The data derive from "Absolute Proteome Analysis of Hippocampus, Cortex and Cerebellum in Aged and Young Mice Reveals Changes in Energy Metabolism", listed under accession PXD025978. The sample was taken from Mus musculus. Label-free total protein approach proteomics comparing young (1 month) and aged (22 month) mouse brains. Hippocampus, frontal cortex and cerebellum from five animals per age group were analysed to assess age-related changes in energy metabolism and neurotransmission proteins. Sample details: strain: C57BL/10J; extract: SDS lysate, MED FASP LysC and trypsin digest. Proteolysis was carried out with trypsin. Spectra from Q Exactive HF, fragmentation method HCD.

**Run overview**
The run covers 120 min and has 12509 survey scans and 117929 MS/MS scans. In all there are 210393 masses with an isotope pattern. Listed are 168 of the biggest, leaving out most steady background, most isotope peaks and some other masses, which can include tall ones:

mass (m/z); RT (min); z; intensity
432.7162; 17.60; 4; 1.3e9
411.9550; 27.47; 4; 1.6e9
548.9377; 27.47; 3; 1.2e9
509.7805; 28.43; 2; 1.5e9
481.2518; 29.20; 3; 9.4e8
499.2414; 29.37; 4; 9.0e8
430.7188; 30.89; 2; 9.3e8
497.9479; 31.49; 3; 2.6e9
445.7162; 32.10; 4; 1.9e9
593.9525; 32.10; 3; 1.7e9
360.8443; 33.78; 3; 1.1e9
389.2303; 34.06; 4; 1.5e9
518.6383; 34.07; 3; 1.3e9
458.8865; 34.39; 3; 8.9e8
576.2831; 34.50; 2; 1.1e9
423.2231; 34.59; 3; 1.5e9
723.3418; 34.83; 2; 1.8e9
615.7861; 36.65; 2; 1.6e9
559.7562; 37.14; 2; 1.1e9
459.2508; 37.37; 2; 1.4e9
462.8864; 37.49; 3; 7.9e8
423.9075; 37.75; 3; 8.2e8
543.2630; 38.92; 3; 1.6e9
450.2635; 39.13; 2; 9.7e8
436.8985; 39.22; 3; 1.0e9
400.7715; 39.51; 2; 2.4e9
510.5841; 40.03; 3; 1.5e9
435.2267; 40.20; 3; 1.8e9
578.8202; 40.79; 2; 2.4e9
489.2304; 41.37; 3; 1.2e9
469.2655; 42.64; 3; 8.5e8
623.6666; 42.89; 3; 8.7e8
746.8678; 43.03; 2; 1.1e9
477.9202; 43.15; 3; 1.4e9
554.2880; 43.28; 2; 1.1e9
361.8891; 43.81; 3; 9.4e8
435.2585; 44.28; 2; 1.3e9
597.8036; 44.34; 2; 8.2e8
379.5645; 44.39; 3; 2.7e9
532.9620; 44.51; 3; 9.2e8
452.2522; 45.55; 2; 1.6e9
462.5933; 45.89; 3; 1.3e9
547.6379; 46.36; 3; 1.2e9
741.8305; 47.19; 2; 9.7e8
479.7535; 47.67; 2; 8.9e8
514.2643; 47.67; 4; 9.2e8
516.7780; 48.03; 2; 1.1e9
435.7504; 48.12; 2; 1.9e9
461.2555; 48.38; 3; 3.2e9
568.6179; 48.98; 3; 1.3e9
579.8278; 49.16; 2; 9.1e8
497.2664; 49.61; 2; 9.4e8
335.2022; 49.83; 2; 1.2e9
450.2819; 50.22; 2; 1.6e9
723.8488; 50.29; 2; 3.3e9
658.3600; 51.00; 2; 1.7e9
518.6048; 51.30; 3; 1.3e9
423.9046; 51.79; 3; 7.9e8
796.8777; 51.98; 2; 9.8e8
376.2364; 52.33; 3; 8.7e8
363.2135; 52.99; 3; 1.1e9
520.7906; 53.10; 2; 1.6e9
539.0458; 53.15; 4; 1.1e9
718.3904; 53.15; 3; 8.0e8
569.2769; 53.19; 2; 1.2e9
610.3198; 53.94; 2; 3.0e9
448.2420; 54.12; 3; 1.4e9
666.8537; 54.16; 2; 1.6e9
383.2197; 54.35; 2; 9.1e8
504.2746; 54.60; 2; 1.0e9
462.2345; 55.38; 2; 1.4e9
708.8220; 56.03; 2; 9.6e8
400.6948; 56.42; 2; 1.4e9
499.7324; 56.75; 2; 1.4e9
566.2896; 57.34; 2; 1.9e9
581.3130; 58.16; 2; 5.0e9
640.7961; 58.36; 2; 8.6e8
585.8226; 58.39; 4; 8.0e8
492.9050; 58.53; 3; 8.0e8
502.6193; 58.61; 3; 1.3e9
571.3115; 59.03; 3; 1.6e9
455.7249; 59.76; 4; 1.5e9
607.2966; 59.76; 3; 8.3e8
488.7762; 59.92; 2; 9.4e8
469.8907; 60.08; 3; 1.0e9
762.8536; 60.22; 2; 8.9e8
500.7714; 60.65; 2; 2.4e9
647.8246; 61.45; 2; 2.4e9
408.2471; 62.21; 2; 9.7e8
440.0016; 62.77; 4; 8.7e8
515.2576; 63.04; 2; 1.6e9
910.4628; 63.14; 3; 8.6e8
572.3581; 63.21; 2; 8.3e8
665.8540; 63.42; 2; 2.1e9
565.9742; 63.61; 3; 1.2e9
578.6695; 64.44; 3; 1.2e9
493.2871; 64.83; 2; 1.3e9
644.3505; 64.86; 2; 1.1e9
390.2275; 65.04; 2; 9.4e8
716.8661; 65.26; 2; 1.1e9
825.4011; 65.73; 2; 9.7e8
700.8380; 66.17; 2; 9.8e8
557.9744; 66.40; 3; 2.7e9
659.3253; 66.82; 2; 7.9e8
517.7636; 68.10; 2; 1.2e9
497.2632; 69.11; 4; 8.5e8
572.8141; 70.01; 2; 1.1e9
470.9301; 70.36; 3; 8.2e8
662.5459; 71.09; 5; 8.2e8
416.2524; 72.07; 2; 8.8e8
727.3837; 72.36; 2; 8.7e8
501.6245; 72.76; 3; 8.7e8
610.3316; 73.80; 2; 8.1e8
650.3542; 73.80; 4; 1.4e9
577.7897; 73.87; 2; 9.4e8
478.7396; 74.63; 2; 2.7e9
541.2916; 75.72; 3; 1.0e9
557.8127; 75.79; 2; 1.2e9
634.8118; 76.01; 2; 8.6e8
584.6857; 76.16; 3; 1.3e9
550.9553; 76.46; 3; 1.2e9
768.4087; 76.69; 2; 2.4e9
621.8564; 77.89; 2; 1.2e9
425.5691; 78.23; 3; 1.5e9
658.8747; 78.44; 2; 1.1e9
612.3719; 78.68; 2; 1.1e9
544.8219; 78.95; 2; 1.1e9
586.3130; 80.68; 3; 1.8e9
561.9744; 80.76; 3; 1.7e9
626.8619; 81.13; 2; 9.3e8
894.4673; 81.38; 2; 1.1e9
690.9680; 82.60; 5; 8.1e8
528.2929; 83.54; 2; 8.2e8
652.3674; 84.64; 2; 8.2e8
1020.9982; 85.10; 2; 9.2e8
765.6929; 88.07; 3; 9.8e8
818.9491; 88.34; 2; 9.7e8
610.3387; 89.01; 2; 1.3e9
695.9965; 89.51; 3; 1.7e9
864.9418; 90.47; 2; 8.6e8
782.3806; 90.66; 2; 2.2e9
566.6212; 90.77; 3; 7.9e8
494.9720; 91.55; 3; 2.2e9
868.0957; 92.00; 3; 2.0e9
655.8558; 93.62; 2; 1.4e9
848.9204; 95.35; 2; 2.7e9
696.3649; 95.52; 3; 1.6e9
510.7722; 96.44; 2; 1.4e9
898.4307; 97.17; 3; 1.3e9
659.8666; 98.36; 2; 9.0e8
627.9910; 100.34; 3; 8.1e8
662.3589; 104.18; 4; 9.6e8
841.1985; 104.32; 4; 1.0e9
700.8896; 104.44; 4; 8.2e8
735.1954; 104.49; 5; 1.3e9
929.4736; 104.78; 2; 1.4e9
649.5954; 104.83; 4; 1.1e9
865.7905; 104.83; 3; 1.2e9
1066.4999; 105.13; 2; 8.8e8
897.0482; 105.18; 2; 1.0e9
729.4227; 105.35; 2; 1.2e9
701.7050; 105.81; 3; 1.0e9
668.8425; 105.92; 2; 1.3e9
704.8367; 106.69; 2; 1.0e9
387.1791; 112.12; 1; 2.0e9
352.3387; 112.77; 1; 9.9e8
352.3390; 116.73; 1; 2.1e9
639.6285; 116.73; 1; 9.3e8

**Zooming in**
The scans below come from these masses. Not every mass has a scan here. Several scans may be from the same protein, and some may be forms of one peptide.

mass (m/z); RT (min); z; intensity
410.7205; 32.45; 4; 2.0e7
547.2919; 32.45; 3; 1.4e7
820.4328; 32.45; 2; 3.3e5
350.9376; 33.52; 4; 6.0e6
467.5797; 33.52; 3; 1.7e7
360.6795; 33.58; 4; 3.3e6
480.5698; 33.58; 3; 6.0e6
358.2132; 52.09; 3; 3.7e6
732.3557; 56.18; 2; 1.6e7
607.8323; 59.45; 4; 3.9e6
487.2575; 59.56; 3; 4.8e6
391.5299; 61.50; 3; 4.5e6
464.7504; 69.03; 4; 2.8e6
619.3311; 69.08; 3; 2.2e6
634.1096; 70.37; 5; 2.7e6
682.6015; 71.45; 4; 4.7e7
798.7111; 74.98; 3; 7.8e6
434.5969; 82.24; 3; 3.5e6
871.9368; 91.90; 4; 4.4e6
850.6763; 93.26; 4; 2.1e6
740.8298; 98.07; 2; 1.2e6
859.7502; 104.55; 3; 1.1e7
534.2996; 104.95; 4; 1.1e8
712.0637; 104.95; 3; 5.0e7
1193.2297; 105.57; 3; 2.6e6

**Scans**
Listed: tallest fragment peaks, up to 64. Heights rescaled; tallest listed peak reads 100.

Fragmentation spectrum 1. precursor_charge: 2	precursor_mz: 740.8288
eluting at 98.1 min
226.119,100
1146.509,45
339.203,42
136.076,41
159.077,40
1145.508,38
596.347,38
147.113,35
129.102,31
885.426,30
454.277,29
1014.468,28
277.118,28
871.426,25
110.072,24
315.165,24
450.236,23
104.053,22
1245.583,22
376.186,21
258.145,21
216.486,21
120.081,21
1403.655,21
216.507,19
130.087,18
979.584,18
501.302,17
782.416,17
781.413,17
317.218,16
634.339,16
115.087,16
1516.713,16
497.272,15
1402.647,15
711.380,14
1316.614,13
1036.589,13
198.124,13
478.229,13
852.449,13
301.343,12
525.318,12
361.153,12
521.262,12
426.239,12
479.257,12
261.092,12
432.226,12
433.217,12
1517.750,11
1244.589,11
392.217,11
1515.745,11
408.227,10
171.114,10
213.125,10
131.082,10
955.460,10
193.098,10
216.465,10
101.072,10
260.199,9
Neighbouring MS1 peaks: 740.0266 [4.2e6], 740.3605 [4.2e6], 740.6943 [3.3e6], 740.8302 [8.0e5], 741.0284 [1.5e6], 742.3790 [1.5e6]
Likeliest peptide: (-17.03)-QWNNCAFLESSAK
How sure: very likely
Protein: Ras-related protein Rap-1b (Rap1b, Q99JI6)
Assignments: 101.072 (Q immonium), 120.081 (F immonium), 129.102 (y1-H2O), 130.087 (y1-NH3), 147.113 (y1), 392.217 (y4), 478.229 (y9++), 521.262 (y5), 634.339 (y6), 781.413 (y7), 782.416 (y7 iso1), 852.449 (y8), 955.460 (y9)
Likely co-fragmented peptide: TGVGYPQLSAVIECADSAHGLK/3 at m/z 739.37, with 159.077 (b2), 258.145 (b3), 260.199 (y2), 315.165 (b4), 317.218 (y3), 454.277 (y4), 525.318 (y5)

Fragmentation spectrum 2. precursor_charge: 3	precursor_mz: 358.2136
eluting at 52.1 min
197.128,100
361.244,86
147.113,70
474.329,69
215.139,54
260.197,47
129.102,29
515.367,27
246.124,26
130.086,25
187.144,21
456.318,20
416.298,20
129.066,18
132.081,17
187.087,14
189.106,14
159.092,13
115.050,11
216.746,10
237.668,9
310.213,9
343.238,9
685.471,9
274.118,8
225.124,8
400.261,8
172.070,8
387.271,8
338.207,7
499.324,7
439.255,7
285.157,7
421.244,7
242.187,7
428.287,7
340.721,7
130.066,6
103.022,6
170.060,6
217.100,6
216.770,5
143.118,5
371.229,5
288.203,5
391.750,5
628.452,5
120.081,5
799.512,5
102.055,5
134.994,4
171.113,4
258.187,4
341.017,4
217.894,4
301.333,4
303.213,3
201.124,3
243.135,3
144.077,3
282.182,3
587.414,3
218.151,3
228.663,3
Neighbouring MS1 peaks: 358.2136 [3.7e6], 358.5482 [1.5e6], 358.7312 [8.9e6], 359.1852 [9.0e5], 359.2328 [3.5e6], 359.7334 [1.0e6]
Likeliest peptide: SWNGLVLRK
How sure: near certain
Protein: Trafficking protein particle complex subunit 10 (Trappc10, Q3TLI0)
Assignments: 129.102 (y1-H2O), 130.086 (y1-NH3), 147.113 (y1), 159.092 (W immonium), 246.124 (a2), 258.187 (y4++), 274.118 (b2), 285.157 (int NGL), 303.213 (y2), 343.238 (y6++), 391.750 (y7-NH3++), 400.261 (y7++), 416.298 (y3), 515.367 (y4), 628.452 (y5), 685.471 (y6), 799.512 (y7)

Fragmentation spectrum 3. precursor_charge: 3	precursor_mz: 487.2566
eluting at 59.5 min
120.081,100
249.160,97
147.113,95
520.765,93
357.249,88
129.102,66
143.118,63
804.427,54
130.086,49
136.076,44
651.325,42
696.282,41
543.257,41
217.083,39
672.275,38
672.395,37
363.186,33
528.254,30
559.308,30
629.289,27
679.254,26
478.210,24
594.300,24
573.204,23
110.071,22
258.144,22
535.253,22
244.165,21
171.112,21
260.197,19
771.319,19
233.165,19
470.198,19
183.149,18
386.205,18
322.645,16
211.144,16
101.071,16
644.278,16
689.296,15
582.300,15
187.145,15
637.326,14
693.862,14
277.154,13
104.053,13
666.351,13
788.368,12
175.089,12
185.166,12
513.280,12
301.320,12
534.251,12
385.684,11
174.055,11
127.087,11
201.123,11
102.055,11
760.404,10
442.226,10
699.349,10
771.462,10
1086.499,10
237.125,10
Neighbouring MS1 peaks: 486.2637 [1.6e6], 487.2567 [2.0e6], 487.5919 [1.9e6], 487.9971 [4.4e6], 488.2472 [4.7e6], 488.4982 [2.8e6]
Likeliest peptide: QSDRCVVLSDPLK
How sure: near certain
Protein: Trafficking protein particle complex subunit 10 (Trappc10, Q3TLI0)
Assignments: 101.071 (a1), 129.102 (y1-H2O), 130.086 (y1-NH3), 147.113 (y1), 260.197 (y2), 357.249 (y3), 385.684 (b7-H2O++), 442.226 (b8-H2O++), 470.198 (b4-NH3), 543.257 (b10-H2O++), 559.308 (y5), 573.204 (b5-NH3), 666.351 (y12++), 672.275 (b6-NH3), 672.395 (y6), 689.296 (b6), 771.462 (y7), 788.368 (b7), 1086.499 (b10-NH3)

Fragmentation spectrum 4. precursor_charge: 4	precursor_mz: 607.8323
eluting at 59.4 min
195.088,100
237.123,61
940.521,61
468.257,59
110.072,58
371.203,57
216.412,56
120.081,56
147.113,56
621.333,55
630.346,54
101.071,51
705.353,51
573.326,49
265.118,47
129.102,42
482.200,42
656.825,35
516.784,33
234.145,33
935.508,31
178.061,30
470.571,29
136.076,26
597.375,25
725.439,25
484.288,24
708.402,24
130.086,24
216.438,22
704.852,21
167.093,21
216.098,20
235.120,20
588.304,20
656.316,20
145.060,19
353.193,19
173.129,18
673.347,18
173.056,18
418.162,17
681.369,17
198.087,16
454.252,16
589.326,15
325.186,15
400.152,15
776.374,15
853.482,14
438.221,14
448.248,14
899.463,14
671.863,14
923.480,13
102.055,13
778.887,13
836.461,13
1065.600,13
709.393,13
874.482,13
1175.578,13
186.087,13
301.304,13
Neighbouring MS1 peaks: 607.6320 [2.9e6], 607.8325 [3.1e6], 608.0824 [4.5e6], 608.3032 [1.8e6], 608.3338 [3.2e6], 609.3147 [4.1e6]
Likeliest peptide: GHATDLRLAPLNTQSQQLIHSK
How sure: near certain
Protein: Trafficking protein particle complex subunit 10 (Trappc10, Q3TLI0)
Assignments: 101.071 (Q immonium), 110.072 (H immonium), 129.102 (y1-H2O), 130.086 (y1-NH3), 147.113 (y1), 167.093 (a2), 195.088 (b2), 198.087 (int NT-H2O), 216.098 (int NT), 234.145 (y2), 325.186 (int PLN), 353.193 (y3-H2O), 371.203 (y3), 454.252 (b13+++), 468.257 (b9++), 482.200 (b5), 484.288 (y4), 516.784 (b10++), 573.326 (b11++), 597.375 (y5), 630.346 (b12++), 671.863 (b13-H2O++), 708.402 (y6-NH3), 836.461 (y7-NH3), 853.482 (y7), 935.508 (b9), 940.521 (y8)

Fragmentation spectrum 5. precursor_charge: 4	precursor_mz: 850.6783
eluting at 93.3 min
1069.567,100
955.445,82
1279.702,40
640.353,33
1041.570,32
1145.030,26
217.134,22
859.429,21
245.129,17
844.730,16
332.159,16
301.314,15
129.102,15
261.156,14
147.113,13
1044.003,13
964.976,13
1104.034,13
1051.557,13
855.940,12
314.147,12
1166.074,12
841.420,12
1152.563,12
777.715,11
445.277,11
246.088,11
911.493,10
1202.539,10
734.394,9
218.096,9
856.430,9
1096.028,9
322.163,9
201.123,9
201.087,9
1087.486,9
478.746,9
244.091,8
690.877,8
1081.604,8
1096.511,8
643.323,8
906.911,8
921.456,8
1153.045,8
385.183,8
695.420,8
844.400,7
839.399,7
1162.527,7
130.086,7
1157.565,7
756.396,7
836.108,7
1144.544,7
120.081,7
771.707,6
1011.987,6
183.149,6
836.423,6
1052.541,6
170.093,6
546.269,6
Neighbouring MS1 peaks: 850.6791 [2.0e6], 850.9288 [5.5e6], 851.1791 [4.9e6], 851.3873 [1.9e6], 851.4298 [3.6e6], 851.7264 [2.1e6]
Likeliest peptide: EALPRYEPIPFSASMNESTPTGITDHIAQVK
How sure: near certain
Protein: a variant or close relative of OCIA domain-containing protein 1 (Ociad1, Q9CRD0)
Assignments: 120.081 (F immonium), 129.102 (y1-H2O), 130.086 (y1-NH3), 147.113 (y1), 201.087 (b2), 217.134 (int PF-CO), 218.096 (int MN-CO), 244.091 (int NE), 245.129 (int PF), 246.088 (int MN), 332.159 (int PFS), 445.277 (y4), 478.746 (b8++), 546.269 (int PRYE), 640.353 (y12++), 643.323 (int PRYEP), 690.877 (y13++), 695.420 (y6), 734.394 (y14++), 777.715 (y22+++), 841.420 (b7-H2O), 855.940 (y16++), 859.429 (b7), 911.493 (y8), 921.456 (y17++), 964.976 (y18++), 1041.570 (a9), 1044.003 (y20++), 1051.557 (b9-H2O), 1052.541 (b9-NH3), 1069.567 (b9), 1081.604 (y10), 1157.565 (y22-NH3++), 1166.074 (y22++), 1279.702 (y12)

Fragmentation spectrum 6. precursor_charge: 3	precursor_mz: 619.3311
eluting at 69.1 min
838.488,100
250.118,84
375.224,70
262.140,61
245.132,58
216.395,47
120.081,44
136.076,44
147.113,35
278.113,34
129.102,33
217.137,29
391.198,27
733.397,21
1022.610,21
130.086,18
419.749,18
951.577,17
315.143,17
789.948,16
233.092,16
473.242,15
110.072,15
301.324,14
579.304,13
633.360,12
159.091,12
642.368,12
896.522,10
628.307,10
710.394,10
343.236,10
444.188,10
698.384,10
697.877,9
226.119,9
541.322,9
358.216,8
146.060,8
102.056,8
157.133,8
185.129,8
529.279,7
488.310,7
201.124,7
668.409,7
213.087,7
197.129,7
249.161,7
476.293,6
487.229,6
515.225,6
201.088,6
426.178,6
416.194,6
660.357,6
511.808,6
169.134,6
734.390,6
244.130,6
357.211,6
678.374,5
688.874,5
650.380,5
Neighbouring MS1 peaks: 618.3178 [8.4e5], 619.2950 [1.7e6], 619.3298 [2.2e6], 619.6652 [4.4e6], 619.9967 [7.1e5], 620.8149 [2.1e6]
Likeliest peptide: NYLAEGWALPVTHTRK
How sure: near certain
Protein: Trafficking protein particle complex subunit 10 (Trappc10, Q3TLI0)
Assignments: 102.056 (E immonium), 110.072 (H immonium), 129.102 (y1-H2O), 130.086 (y1-NH3), 136.076 (Y immonium), 147.113 (y1), 157.133 (int LA-CO), 159.091 (W immonium), 169.134 (int PV-CO), 185.129 (int LA), 197.129 (int PV), 201.088 (int AE), 201.124 (int VT), 250.118 (a2), 278.113 (b2), 315.143 (int GWA), 391.198 (b3), 419.749 (y7++), 444.188 (int AEGW), 476.293 (y8++), 511.808 (y9++), 541.322 (y4), 633.360 (y11++), 642.368 (y5), 688.874 (y12-H2O++), 697.877 (y12++), 698.384 (y12++ iso1), 733.397 (y13++), 789.948 (y14++), 838.488 (y7), 951.577 (y8), 1022.610 (y9)

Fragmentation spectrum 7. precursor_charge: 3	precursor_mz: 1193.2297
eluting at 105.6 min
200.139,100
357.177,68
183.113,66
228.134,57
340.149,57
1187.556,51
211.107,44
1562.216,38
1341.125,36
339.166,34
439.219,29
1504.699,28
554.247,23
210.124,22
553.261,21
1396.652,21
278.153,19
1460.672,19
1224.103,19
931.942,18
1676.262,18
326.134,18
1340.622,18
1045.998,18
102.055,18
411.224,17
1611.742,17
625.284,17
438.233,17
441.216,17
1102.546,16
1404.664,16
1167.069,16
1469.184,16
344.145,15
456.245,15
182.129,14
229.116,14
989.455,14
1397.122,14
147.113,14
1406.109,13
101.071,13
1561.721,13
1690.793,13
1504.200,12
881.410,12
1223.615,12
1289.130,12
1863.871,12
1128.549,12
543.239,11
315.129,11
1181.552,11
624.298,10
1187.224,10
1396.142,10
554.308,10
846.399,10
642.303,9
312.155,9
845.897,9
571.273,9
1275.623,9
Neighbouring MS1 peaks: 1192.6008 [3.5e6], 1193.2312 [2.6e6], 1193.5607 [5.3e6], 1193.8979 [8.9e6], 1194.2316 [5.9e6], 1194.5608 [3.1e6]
Likeliest peptide: QVEVDAQQCMLEILDTAGTEQFTAMRDLYMK
How sure: near certain
Protein: Ras-related protein Rap-1b (Rap1b, Q99JI6)
Assignments: 101.071 (a1), 102.055 (E immonium), 147.113 (y1), 200.139 (a2), 210.124 (b2-H2O), 211.107 (b2-NH3), 228.134 (b2), 229.116 (int VE), 278.153 (y2), 315.129 (int DAQ), 326.134 (int EVD-H2O), 339.166 (b3-H2O), 340.149 (b3-NH3), 344.145 (int EVD), 357.177 (b3), 438.233 (b4-H2O), 439.219 (b4-NH3), 441.216 (y3), 456.245 (b4), 553.261 (b5-H2O), 554.247 (b5-NH3), 571.273 (b5), 624.298 (b6-H2O), 625.284 (b6-NH3), 642.303 (b6), 845.897 (y14++), 846.399 (y14++ iso1), 881.410 (y15++), 931.942 (y16++), 989.455 (y17++), 1045.998 (y18++), 1102.546 (y19++), 1128.549 (y9), 1167.069 (y20++), 1187.224 (precursor-H2O+++), 1187.556 (precursor-NH3+++), 1275.623 (y10), 1289.130 (y22++), 1340.622 (y23++), 1341.125 (y23++ iso1), 1396.142 (y24-NH3++), 1396.652 (y24-NH3++ iso1), 1404.664 (y24++), 1504.200 (y26++), 1504.699 (y26++ iso1), 1561.721 (y27++), 1562.216 (y27++ iso1), 1690.793 (y14)

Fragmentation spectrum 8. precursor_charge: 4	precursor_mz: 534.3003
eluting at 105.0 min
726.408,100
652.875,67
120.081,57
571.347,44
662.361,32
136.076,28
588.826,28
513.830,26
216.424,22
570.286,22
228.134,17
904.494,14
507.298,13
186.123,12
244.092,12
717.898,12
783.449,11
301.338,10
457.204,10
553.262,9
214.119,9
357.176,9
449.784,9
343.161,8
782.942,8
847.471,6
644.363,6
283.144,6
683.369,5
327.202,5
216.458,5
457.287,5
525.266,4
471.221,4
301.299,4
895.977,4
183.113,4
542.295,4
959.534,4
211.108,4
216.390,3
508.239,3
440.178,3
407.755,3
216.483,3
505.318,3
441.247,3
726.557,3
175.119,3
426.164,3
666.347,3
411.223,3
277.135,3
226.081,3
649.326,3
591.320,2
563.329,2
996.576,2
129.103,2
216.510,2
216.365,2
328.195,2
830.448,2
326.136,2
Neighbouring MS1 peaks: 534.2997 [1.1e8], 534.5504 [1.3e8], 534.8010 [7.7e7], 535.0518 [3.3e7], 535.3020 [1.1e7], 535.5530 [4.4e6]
Likeliest peptide: INVNEIFYDLVRQINRK
How sure: near certain
Protein: Ras-related protein Rap-1b (Rap1b, Q99JI6) (or a close relative)
Assignments: 120.081 (F immonium), 129.103 (y1-H2O), 136.076 (Y immonium), 186.123 (int NV-CO), 211.108 (b2-NH3), 214.119 (int NV), 226.081 (int NE-H2O), 228.134 (b2), 244.092 (int NE), 327.202 (b3), 343.161 (int VNE), 357.176 (int NEI), 407.755 (y6++), 426.164 (int FYD), 441.247 (b4), 457.204 (int NVNE), 457.287 (y7++), 505.318 (y8-NH3++), 513.830 (y8++), 542.295 (a5), 553.262 (b5-NH3), 570.286 (b5), 571.347 (y9++), 644.363 (y10-NH3++), 652.875 (y10++), 666.347 (b6-NH3), 683.369 (b6), 717.898 (y11-NH3++), 726.408 (y11++), 782.942 (y12++), 783.449 (y12++ iso1), 847.471 (y13++), 895.977 (y14-NH3++), 904.494 (y14++)

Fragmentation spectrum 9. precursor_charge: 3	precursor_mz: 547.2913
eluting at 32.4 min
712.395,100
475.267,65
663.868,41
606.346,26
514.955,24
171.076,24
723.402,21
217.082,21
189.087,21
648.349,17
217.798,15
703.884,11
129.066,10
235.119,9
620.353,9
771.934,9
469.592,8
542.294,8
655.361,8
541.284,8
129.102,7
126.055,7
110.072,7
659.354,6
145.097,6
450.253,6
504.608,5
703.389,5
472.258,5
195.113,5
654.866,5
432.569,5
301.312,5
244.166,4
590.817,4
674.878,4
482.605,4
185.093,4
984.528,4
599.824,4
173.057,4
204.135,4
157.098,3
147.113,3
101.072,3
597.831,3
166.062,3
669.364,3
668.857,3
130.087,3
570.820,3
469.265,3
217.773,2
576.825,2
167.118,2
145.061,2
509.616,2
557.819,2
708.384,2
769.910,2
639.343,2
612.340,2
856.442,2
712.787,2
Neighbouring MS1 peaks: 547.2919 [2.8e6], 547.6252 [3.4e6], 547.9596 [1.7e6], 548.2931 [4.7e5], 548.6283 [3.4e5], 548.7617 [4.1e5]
Likeliest peptide: TDPSVRPMQERVPK
How sure: near certain
Protein: OCIA domain-containing protein 1 (Ociad1, Q9CRD0)
Assignments: 101.072 (Q immonium), 129.102 (y1-H2O), 130.087 (y1-NH3), 147.113 (y1), 157.098 (int PS-CO), 185.093 (int PS), 189.087 (a2), 217.082 (b2), 244.166 (y2), 475.267 (y12+++), 541.284 (precursor-H2O+++), 570.820 (y9++), 620.353 (y10++), 654.866 (y11-H2O++), 655.361 (y11-NH3++), 663.868 (y11++), 703.389 (y12-H2O++), 703.884 (y12-NH3++), 712.395 (y12++), 769.910 (y13++), 984.528 (y8)

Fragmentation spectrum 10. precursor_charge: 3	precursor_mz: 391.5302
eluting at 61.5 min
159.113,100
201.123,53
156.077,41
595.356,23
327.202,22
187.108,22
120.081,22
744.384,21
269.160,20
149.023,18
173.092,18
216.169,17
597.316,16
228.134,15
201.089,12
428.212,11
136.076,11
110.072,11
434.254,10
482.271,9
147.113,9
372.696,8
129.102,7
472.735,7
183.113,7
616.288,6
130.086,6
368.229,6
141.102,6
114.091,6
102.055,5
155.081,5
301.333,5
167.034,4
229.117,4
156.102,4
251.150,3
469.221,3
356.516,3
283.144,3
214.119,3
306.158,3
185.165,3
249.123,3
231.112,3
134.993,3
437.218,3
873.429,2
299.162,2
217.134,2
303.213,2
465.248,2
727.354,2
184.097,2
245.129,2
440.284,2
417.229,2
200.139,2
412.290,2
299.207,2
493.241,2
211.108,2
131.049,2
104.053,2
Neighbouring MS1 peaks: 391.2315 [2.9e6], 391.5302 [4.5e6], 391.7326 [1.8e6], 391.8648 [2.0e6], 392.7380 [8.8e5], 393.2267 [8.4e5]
Likeliest peptide: DLAEFYMRK
How sure: near certain
Protein: Trafficking protein particle complex subunit 10 (Trappc10, Q3TLI0)
Assignments: 102.055 (E immonium), 104.053 (M immonium), 120.081 (F immonium), 129.102 (y1-H2O), 130.086 (y1-NH3), 136.076 (Y immonium), 147.113 (y1), 201.123 (a2), 211.108 (b2-H2O), 229.117 (b2), 299.162 (y4++), 303.213 (y2), 372.696 (y5++), 417.229 (y3-NH3), 428.212 (y6-H2O++), 434.254 (y3), 437.218 (y6++), 472.735 (y7++), 597.316 (y4), 727.354 (y5-NH3), 744.384 (y5), 873.429 (y6)

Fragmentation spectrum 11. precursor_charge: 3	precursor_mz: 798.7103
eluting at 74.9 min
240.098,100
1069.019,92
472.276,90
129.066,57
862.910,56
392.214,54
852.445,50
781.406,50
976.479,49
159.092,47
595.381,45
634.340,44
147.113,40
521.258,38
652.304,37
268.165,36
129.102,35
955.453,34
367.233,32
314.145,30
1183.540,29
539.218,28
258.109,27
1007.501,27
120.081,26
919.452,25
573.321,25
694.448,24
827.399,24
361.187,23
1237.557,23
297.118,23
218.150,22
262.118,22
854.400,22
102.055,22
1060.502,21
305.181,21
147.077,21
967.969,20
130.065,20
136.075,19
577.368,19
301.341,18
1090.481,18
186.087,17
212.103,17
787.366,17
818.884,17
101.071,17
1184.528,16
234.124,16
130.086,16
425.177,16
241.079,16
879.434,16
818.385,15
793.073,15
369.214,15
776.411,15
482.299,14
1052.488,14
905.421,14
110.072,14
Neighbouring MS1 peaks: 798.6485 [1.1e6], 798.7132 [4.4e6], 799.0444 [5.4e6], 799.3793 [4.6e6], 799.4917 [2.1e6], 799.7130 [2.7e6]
Against scan 1, the neutral mass is about 913.47 Da heavier. Recurring here: that scan's y1, y4, y5, y6, y7, y8 and y9.
Likeliest peptide: EQGQNLARQWNNCAFLESSAK
How sure: near certain
Protein: Ras-related protein Rap-1b (Rap1b, Q99JI6)
Assignments: 101.071 (Q immonium), 102.055 (a1), 120.081 (F immonium), 129.102 (y1-H2O), 130.086 (y1-NH3), 147.113 (y1), 159.092 (W immonium), 186.087 (int QG), 218.150 (y2), 240.098 (b2-H2O), 241.079 (b2-NH3), 258.109 (b2), 297.118 (b3-H2O), 305.181 (y3), 314.145 (int QGQ), 392.214 (y4), 425.177 (b4-H2O), 521.258 (y5), 539.218 (b5-H2O), 634.340 (y6), 652.304 (b6-H2O), 781.406 (y7), 818.385 (y14-H2O++), 818.884 (y14-NH3++), 827.399 (y14++), 852.445 (y8), 854.400 (y15-NH3++), 862.910 (y15++), 879.434 (b8-H2O), 919.452 (y16++), 955.453 (y9), 967.969 (y17-NH3++), 976.479 (y17++), 1007.501 (b9-H2O), 1060.502 (y19-NH3++), 1069.019 (y19++), 1183.540 (y11)

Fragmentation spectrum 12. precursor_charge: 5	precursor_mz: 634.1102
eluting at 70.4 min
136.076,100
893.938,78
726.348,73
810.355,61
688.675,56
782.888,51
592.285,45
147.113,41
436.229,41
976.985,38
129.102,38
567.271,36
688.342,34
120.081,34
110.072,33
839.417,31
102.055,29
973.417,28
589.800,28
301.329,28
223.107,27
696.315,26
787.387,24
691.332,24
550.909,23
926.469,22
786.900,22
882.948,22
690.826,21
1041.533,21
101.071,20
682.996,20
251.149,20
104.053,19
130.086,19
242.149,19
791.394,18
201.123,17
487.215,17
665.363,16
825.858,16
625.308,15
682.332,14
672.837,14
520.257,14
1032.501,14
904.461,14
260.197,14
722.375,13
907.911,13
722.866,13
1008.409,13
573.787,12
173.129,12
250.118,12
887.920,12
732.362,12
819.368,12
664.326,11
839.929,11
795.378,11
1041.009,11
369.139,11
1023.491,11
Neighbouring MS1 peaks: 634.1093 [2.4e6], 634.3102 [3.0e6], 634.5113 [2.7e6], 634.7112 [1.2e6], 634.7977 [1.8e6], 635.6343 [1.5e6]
Likeliest peptide: HLGQMENYLQTSSLLASDHHLTEEERK
How sure: near certain
Protein: Trafficking protein particle complex subunit 10 (Trappc10, Q3TLI0)
Assignments: 101.071 (Q immonium), 102.055 (E immonium), 104.053 (M immonium), 110.072 (H immonium), 129.102 (y1-H2O), 130.086 (y1-NH3), 136.076 (Y immonium), 147.113 (y1), 173.129 (int SL-CO), 201.123 (int SL), 242.149 (int LQ), 251.149 (b2), 436.229 (b4), 487.215 (b8++), 567.271 (b5), 589.800 (y9++), 690.826 (y11++), 691.332 (y11++ iso1), 696.315 (b6), 726.348 (y12++), 782.888 (y13++), 791.394 (y6), 810.355 (b7), 882.948 (y15++), 893.938 (b16++), 904.461 (y7), 926.469 (y16++), 973.417 (b8), 976.985 (y17++), 1032.501 (y18-NH3++), 1041.009 (y18++), 1041.533 (y8)

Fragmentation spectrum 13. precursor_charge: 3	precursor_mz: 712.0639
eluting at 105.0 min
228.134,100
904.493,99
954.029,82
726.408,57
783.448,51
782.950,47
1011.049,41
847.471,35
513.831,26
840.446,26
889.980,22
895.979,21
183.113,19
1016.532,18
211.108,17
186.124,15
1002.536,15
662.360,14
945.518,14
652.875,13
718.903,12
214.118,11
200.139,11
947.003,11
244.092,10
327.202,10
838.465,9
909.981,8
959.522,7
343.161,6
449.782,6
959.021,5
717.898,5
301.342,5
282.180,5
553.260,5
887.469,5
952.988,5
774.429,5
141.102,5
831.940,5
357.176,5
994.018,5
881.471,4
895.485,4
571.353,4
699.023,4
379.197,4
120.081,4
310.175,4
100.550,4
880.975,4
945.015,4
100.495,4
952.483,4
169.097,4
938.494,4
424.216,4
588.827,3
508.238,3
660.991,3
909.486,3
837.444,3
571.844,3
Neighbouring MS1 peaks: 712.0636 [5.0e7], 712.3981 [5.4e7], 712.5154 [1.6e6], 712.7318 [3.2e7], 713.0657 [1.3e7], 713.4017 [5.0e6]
Same neutral mass as scan 8, in a different charge state and at about the same time. Recurring here: that scan's b2, b3, y8++, y10++, y11++, y12++, y13++ and y14++.
Likeliest peptide: INVNEIFYDLVRQINRK
How sure: near certain
Protein: Ras-related protein Rap-1b (Rap1b, Q99JI6) (or a close relative)
Assignments: 120.081 (F immonium), 186.124 (int NV-CO), 200.139 (a2), 211.108 (b2-NH3), 214.118 (int NV), 228.134 (b2), 244.092 (int NE), 310.175 (b3-NH3), 327.202 (b3), 343.161 (int VNE), 357.176 (int NEI), 424.216 (b4-NH3), 513.831 (y8++), 553.260 (b5-NH3), 652.875 (y10++), 717.898 (y11-NH3++), 726.408 (y11++), 782.950 (y12++), 783.448 (y12++ iso1), 838.465 (y13-H2O++), 847.471 (y13++), 895.485 (y14-H2O++), 895.979 (y14-NH3++), 904.493 (y14++), 945.015 (y15-H2O++), 945.518 (y15-NH3++), 954.029 (y15++), 1002.536 (y16-NH3++), 1011.049 (y16++)

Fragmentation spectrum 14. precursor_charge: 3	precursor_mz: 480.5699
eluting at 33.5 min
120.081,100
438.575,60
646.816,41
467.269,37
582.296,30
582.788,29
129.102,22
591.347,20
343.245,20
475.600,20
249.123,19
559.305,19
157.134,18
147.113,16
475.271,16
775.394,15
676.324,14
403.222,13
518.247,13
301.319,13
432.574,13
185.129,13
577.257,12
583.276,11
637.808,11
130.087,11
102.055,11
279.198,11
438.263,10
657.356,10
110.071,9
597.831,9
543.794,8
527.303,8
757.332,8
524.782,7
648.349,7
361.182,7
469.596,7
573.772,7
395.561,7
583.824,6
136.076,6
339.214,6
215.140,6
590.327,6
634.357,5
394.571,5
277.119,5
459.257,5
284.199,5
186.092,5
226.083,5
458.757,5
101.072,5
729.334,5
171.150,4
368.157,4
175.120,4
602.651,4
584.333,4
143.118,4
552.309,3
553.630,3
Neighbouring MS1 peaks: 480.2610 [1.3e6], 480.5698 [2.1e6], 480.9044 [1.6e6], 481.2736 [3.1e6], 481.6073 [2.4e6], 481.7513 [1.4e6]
Likeliest peptide: FEDDMRTLREK
How sure: near certain
Protein: Trafficking protein particle complex subunit 10 (Trappc10, Q3TLI0)
Assignments: 102.055 (E immonium), 120.081 (F immonium), 129.102 (y1-H2O), 130.087 (y1-NH3), 147.113 (y1), 249.123 (a2), 277.119 (b2), 458.757 (y7-NH3++), 459.257 (y7-NH3++ iso1), 467.269 (y7++), 524.782 (y8++), 573.772 (b9-H2O++), 582.296 (y9++), 637.808 (y10-H2O++), 646.816 (y10++)

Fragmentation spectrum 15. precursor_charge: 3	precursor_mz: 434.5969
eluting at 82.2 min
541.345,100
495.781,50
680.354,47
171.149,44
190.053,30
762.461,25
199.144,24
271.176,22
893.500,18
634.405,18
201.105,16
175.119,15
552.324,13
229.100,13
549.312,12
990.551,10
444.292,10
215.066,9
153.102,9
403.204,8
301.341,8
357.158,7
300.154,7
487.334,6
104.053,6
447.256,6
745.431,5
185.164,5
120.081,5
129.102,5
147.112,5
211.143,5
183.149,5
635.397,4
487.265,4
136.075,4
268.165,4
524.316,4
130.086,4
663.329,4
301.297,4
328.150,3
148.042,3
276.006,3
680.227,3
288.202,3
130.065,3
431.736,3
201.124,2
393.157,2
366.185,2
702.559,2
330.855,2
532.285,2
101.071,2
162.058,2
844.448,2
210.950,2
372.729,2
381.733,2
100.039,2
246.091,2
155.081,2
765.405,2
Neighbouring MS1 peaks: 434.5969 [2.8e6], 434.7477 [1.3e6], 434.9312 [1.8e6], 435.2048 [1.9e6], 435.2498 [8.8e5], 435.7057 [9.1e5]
Likeliest peptide: VVLPMQFARLK
How sure: near certain
Protein: Trafficking protein particle complex subunit 10 (Trappc10, Q3TLI0)
Assignments: 101.071 (Q immonium), 104.053 (M immonium), 120.081 (F immonium), 129.102 (y1-H2O), 130.086 (y1-NH3), 147.112 (y1), 171.149 (a2), 199.144 (b2), 330.855 (y8+++), 357.158 (int PMQ), 381.733 (y6++), 447.256 (y7++), 487.265 (y8-NH3++), 487.334 (y4), 495.781 (y8++), 552.324 (y9++), 634.405 (y5), 745.431 (y6-NH3), 762.461 (y6), 893.500 (y7), 990.551 (y8)

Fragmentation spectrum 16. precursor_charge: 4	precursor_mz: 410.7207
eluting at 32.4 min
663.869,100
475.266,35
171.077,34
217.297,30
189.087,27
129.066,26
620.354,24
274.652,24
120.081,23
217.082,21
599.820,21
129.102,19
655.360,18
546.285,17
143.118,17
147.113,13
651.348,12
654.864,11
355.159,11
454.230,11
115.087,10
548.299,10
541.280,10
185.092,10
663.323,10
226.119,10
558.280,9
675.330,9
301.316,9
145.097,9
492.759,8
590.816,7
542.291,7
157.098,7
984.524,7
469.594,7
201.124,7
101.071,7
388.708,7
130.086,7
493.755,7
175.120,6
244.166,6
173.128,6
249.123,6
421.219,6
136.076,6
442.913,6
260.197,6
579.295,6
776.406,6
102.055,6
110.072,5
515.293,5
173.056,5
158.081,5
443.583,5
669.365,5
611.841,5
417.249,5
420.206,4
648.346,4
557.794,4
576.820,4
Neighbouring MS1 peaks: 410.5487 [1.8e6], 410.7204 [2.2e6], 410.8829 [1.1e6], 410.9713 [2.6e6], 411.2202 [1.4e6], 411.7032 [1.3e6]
Same neutral mass as scan 9, in a different charge state and at about the same time. Recurring here: scan 9's b2, y1, y2, y8, y10++, y11++ and y12+++.
Likeliest peptide: TDPSVRPMQERVPK
How sure: very likely
Protein: OCIA domain-containing protein 1 (Ociad1, Q9CRD0)
Assignments: 101.071 (Q immonium), 102.055 (E immonium), 129.102 (y1-H2O), 130.086 (y1-NH3), 147.113 (y1), 189.087 (a2), 217.082 (b2), 244.166 (y2), 442.913 (y11+++), 475.266 (y12+++), 611.841 (y10-NH3++), 620.354 (y10++), 654.864 (y11-H2O++), 655.360 (y11-NH3++), 663.869 (y11++), 984.524 (y8)

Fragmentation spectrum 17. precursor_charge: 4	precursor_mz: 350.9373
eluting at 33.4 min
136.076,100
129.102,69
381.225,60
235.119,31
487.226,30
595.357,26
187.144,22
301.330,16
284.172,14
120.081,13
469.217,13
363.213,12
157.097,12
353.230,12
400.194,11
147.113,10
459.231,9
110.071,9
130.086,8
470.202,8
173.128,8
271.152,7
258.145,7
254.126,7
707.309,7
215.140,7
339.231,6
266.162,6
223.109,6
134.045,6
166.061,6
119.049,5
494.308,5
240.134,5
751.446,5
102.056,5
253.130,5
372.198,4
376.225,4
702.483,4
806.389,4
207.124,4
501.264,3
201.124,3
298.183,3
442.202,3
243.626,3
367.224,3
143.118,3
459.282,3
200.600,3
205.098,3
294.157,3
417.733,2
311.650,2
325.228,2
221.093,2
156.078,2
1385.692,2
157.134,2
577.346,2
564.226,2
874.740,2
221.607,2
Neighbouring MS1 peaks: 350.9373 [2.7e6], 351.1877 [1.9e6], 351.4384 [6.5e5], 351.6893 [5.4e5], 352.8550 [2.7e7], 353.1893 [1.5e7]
Likeliest peptide: NRESYGVTLPHK
How sure: near certain
Protein: OCIA domain-containing protein 1 (Ociad1, Q9CRD0)
Assignments: 102.056 (E immonium), 110.071 (H immonium), 129.102 (y1-H2O), 130.086 (y1-NH3), 136.076 (Y immonium), 147.113 (y1), 157.097 (int GV), 173.128 (int VT-CO), 187.144 (int TL-CO), 200.600 (b3++), 201.124 (int VT), 207.124 (int PH-CO), 215.140 (int TL), 221.093 (int YG), 235.119 (int PH), 240.134 (int GVT-H2O), 254.126 (b2-NH3), 258.145 (int GVT), 266.162 (y2-H2O), 271.152 (b2), 284.172 (y2), 298.183 (y5++), 363.213 (y3-H2O), 367.224 (y7-H2O++), 372.198 (a3), 376.225 (y7++), 381.225 (y3), 400.194 (b3), 459.231 (a4), 469.217 (b4-H2O), 470.202 (b4-NH3), 487.226 (b4), 494.308 (y4), 577.346 (y5-H2O), 595.357 (y5), 707.309 (b6), 751.446 (y7)

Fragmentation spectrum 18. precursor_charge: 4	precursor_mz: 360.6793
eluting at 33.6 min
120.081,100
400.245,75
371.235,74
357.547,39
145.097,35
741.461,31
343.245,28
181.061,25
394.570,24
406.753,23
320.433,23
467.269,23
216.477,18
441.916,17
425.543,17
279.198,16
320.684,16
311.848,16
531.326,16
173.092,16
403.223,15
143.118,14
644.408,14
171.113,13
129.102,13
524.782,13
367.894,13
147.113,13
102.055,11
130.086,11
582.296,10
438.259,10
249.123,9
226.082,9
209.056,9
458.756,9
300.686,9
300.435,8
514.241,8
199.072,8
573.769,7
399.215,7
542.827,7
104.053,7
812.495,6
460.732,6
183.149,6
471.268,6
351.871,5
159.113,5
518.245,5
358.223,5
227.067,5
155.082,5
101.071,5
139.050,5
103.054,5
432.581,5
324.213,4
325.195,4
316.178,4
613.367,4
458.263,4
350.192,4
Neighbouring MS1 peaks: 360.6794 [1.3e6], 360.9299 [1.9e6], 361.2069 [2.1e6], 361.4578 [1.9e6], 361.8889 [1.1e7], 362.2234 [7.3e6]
Same neutral mass as scan 14, at another charge and at about the same time. Recurring here: scan 14's y1, y7++, y8++ and y9++.
Likeliest peptide: FEDDMRTLREK
How sure: very likely
Protein: Trafficking protein particle complex subunit 10 (Trappc10, Q3TLI0)
Assignments: 102.055 (E immonium), 104.053 (M immonium), 120.081 (F immonium), 129.102 (y1-H2O), 130.086 (y1-NH3), 147.113 (y1), 249.123 (a2), 311.848 (y7+++), 350.192 (y8+++), 458.263 (y7-H2O++), 458.756 (y7-NH3++), 467.269 (y7++), 524.782 (y8++), 573.769 (b9-H2O++), 582.296 (y9++)

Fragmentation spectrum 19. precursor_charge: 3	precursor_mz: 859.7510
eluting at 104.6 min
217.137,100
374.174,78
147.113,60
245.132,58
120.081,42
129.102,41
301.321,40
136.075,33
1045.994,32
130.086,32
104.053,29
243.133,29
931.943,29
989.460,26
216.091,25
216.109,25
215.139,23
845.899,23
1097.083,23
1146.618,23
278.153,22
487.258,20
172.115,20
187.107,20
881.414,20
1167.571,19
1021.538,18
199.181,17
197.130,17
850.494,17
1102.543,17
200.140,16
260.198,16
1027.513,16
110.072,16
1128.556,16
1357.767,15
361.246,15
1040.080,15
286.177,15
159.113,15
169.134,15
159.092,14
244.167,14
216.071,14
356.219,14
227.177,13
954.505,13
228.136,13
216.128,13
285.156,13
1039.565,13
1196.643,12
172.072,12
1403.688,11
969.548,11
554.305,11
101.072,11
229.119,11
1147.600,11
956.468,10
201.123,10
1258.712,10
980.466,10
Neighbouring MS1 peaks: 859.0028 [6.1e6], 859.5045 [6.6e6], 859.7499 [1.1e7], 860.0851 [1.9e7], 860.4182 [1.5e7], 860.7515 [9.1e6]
Against scan 7, the neutral mass is about 1000.44 Da lighter. Recurring here: that scan's y2, y9, y14++, y15++, y16++, y17++, y18++ and y19++.
Likeliest peptide: MLEILDTAGTEQFTAMRDLYMK
How sure: near certain
Protein: Ras-related protein Rap-1b (Rap1b, Q99JI6) (or a close relative)
Assignments: 101.072 (Q immonium), 104.053 (M immonium), 120.081 (F immonium), 129.102 (y1-H2O), 130.086 (y1-NH3), 136.075 (Y immonium), 147.113 (y1), 199.181 (int IL-CO), 201.123 (int LD-CO), 215.139 (int LE-CO), 217.137 (a2), 227.177 (int IL), 229.119 (int LD), 243.133 (int LE), 245.132 (b2), 278.153 (y2), 356.219 (int LEI), 374.174 (b3), 487.258 (b4), 554.305 (y4), 845.899 (y14++), 881.414 (y15++), 931.943 (y16++), 956.468 (y7), 989.460 (y17++), 1027.513 (y8), 1045.994 (y18++), 1102.543 (y19++), 1128.556 (y9), 1403.688 (y11)

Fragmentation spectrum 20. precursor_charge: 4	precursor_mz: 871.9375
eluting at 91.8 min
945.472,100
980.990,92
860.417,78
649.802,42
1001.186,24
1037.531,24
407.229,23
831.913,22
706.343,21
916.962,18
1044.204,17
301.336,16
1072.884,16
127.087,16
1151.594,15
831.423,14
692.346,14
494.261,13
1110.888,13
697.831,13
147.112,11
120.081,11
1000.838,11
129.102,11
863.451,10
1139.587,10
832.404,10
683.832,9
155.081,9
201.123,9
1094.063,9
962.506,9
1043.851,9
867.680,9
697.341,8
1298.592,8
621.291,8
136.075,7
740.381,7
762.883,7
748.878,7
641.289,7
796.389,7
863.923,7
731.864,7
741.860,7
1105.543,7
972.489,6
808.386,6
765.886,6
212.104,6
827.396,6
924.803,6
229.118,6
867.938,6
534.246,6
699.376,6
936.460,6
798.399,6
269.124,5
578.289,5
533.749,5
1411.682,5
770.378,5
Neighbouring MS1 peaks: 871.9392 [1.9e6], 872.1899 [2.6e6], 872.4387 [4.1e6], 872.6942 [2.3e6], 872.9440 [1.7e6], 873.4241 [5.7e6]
Likeliest peptide: GPNSEDLNRTVDLLAGLGAERPETANTAQSPYK
How sure: near certain
Protein: Trafficking protein particle complex subunit 10 (Trappc10, Q3TLI0)
Assignments: 127.087 (a2), 129.102 (y1-H2O), 136.075 (Y immonium), 147.112 (y1), 155.081 (b2), 201.123 (int TV), 212.104 (int PN), 229.118 (int DL), 269.124 (b3), 407.229 (y3), 494.261 (y4), 533.749 (b10-H2O++), 534.246 (b10-NH3++), 641.289 (b12-NH3++), 649.802 (b12++), 697.341 (b13-H2O++), 697.831 (b13-NH3++), 706.343 (b13++), 731.864 (y13++), 762.883 (b14++), 796.389 (y14++), 798.399 (b15++), 831.913 (y15++), 860.417 (y16++), 867.680 (precursor-NH3++++), 867.938 (precursor-NH3++++ iso1), 916.962 (y17++), 924.803 (y26+++), 936.460 (y18-H2O++), 945.472 (y18++), 962.506 (y27+++), 980.990 (y19++), 1000.838 (y28+++), 1037.531 (y20++), 1043.851 (y29+++), 1072.884 (y30+++), 1094.063 (y21++), 1110.888 (y31+++), 1151.594 (y22++), 1298.592 (b12), 1411.682 (b13)

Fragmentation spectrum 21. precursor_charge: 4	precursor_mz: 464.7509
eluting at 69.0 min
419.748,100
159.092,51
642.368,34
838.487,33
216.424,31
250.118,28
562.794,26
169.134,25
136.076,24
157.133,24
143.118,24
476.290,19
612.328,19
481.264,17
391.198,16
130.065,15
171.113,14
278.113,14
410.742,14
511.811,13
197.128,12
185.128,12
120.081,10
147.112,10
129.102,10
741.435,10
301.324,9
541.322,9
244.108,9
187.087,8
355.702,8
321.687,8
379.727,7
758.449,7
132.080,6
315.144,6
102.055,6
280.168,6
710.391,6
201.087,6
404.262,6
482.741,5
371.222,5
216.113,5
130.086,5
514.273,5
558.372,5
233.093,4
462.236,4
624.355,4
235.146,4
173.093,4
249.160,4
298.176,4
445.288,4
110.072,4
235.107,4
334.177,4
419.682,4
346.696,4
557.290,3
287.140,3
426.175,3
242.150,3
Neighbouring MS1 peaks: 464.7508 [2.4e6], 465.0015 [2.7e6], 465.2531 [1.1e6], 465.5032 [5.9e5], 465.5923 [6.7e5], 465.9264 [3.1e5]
Same neutral mass as scan 6, in a different charge state and at about the same time. The peaks in common include scan 6's b3, y1, y4, y5, y7, y7++, y8++ and y9++.
Likeliest peptide: NYLAEGWALPVTHTRK
How sure: near certain
Protein: Trafficking protein particle complex subunit 10 (Trappc10, Q3TLI0)
Assignments: 102.055 (E immonium), 110.072 (H immonium), 129.102 (y1-H2O), 130.086 (y1-NH3), 136.076 (Y immonium), 147.112 (y1), 157.133 (int LA-CO), 159.092 (W immonium), 169.134 (int PV-CO), 173.093 (int AE-CO), 185.128 (int LA), 197.128 (int PV), 201.087 (int AE), 216.113 (int GW-CO), 244.108 (int GW), 250.118 (a2), 278.113 (b2), 280.168 (y7+++), 298.176 (int PVT), 315.144 (int GWA), 321.687 (y5++), 371.222 (y6++), 391.198 (b3), 404.262 (y3), 410.742 (y7-H2O++), 419.748 (y7++), 462.236 (b4), 476.290 (y8++), 511.811 (y9++), 541.322 (y4), 624.355 (y5-H2O), 642.368 (y5), 741.435 (y6), 838.487 (y7)

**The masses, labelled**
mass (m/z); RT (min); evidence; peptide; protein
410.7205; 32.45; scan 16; TDPSVRPMQERVPK; Ociad1
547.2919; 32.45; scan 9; TDPSVRPMQERVPK; Ociad1
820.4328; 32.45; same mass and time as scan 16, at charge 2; TDPSVRPMQERVPK; Ociad1
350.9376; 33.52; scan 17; NRESYGVTLPHK; Ociad1
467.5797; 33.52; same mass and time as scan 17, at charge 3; NRESYGVTLPHK; Ociad1
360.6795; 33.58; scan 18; FEDDMRTLREK; Trappc10
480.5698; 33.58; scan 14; FEDDMRTLREK; Trappc10
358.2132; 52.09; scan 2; SWNGLVLRK; Trappc10
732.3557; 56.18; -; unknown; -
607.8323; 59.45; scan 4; GHATDLRLAPLNTQSQQLIHSK; Trappc10
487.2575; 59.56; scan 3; QSDRCVVLSDPLK; Trappc10
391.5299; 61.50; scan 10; DLAEFYMRK; Trappc10
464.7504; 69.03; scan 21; NYLAEGWALPVTHTRK; Trappc10
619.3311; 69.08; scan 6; NYLAEGWALPVTHTRK; Trappc10
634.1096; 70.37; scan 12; HLGQMENYLQTSSLLASDHHLTEEERK; Trappc10
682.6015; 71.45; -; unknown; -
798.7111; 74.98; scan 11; EQGQNLARQWNNCAFLESSAK; Rap1b
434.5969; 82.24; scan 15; VVLPMQFARLK; Trappc10
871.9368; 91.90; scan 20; GPNSEDLNRTVDLLAGLGAERPETANTAQSPYK; Trappc10
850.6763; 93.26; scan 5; EALPRYEPIPFSASMNESTPTGITDHIAQVK; a variant or close relative of Ociad1
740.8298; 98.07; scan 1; (-17.03)-QWNNCAFLESSAK; Rap1b
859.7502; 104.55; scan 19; MLEILDTAGTEQFTAMRDLYMK; Rap1b (or a close relative)
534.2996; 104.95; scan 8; INVNEIFYDLVRQINRK; Rap1b (or a close relative)
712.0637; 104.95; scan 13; INVNEIFYDLVRQINRK; Rap1b (or a close relative)
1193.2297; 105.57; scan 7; QVEVDAQQCMLEILDTAGTEQFTAMRDLYMK; Rap1b

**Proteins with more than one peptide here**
- Scans 1, 7, 8, 11, 13 and 19: 5 peptides of Ras-related protein Rap-1b (Rap1b, Q99JI6). These scans cover residues 43-73, 129-149 and 152-168 of its 184 residues. 2 of the peptides could also come from a close relative.
- Scans 2, 3, 4, 6, 10, 12, 14, 15, 18, 20 and 21: 9 peptides of Trafficking protein particle complex subunit 10 (Trappc10, Q3TLI0). These scans cover residues 158-170, 201-211, 278-286, 410-442, 484-492, 508-523, 531-557, 578-588 and 982-1003 of its 1258 residues.
- Scans 5, 9, 16 and 17: 3 peptides of OCIA domain-containing protein 1 (Ociad1, Q9CRD0) or of its close relatives.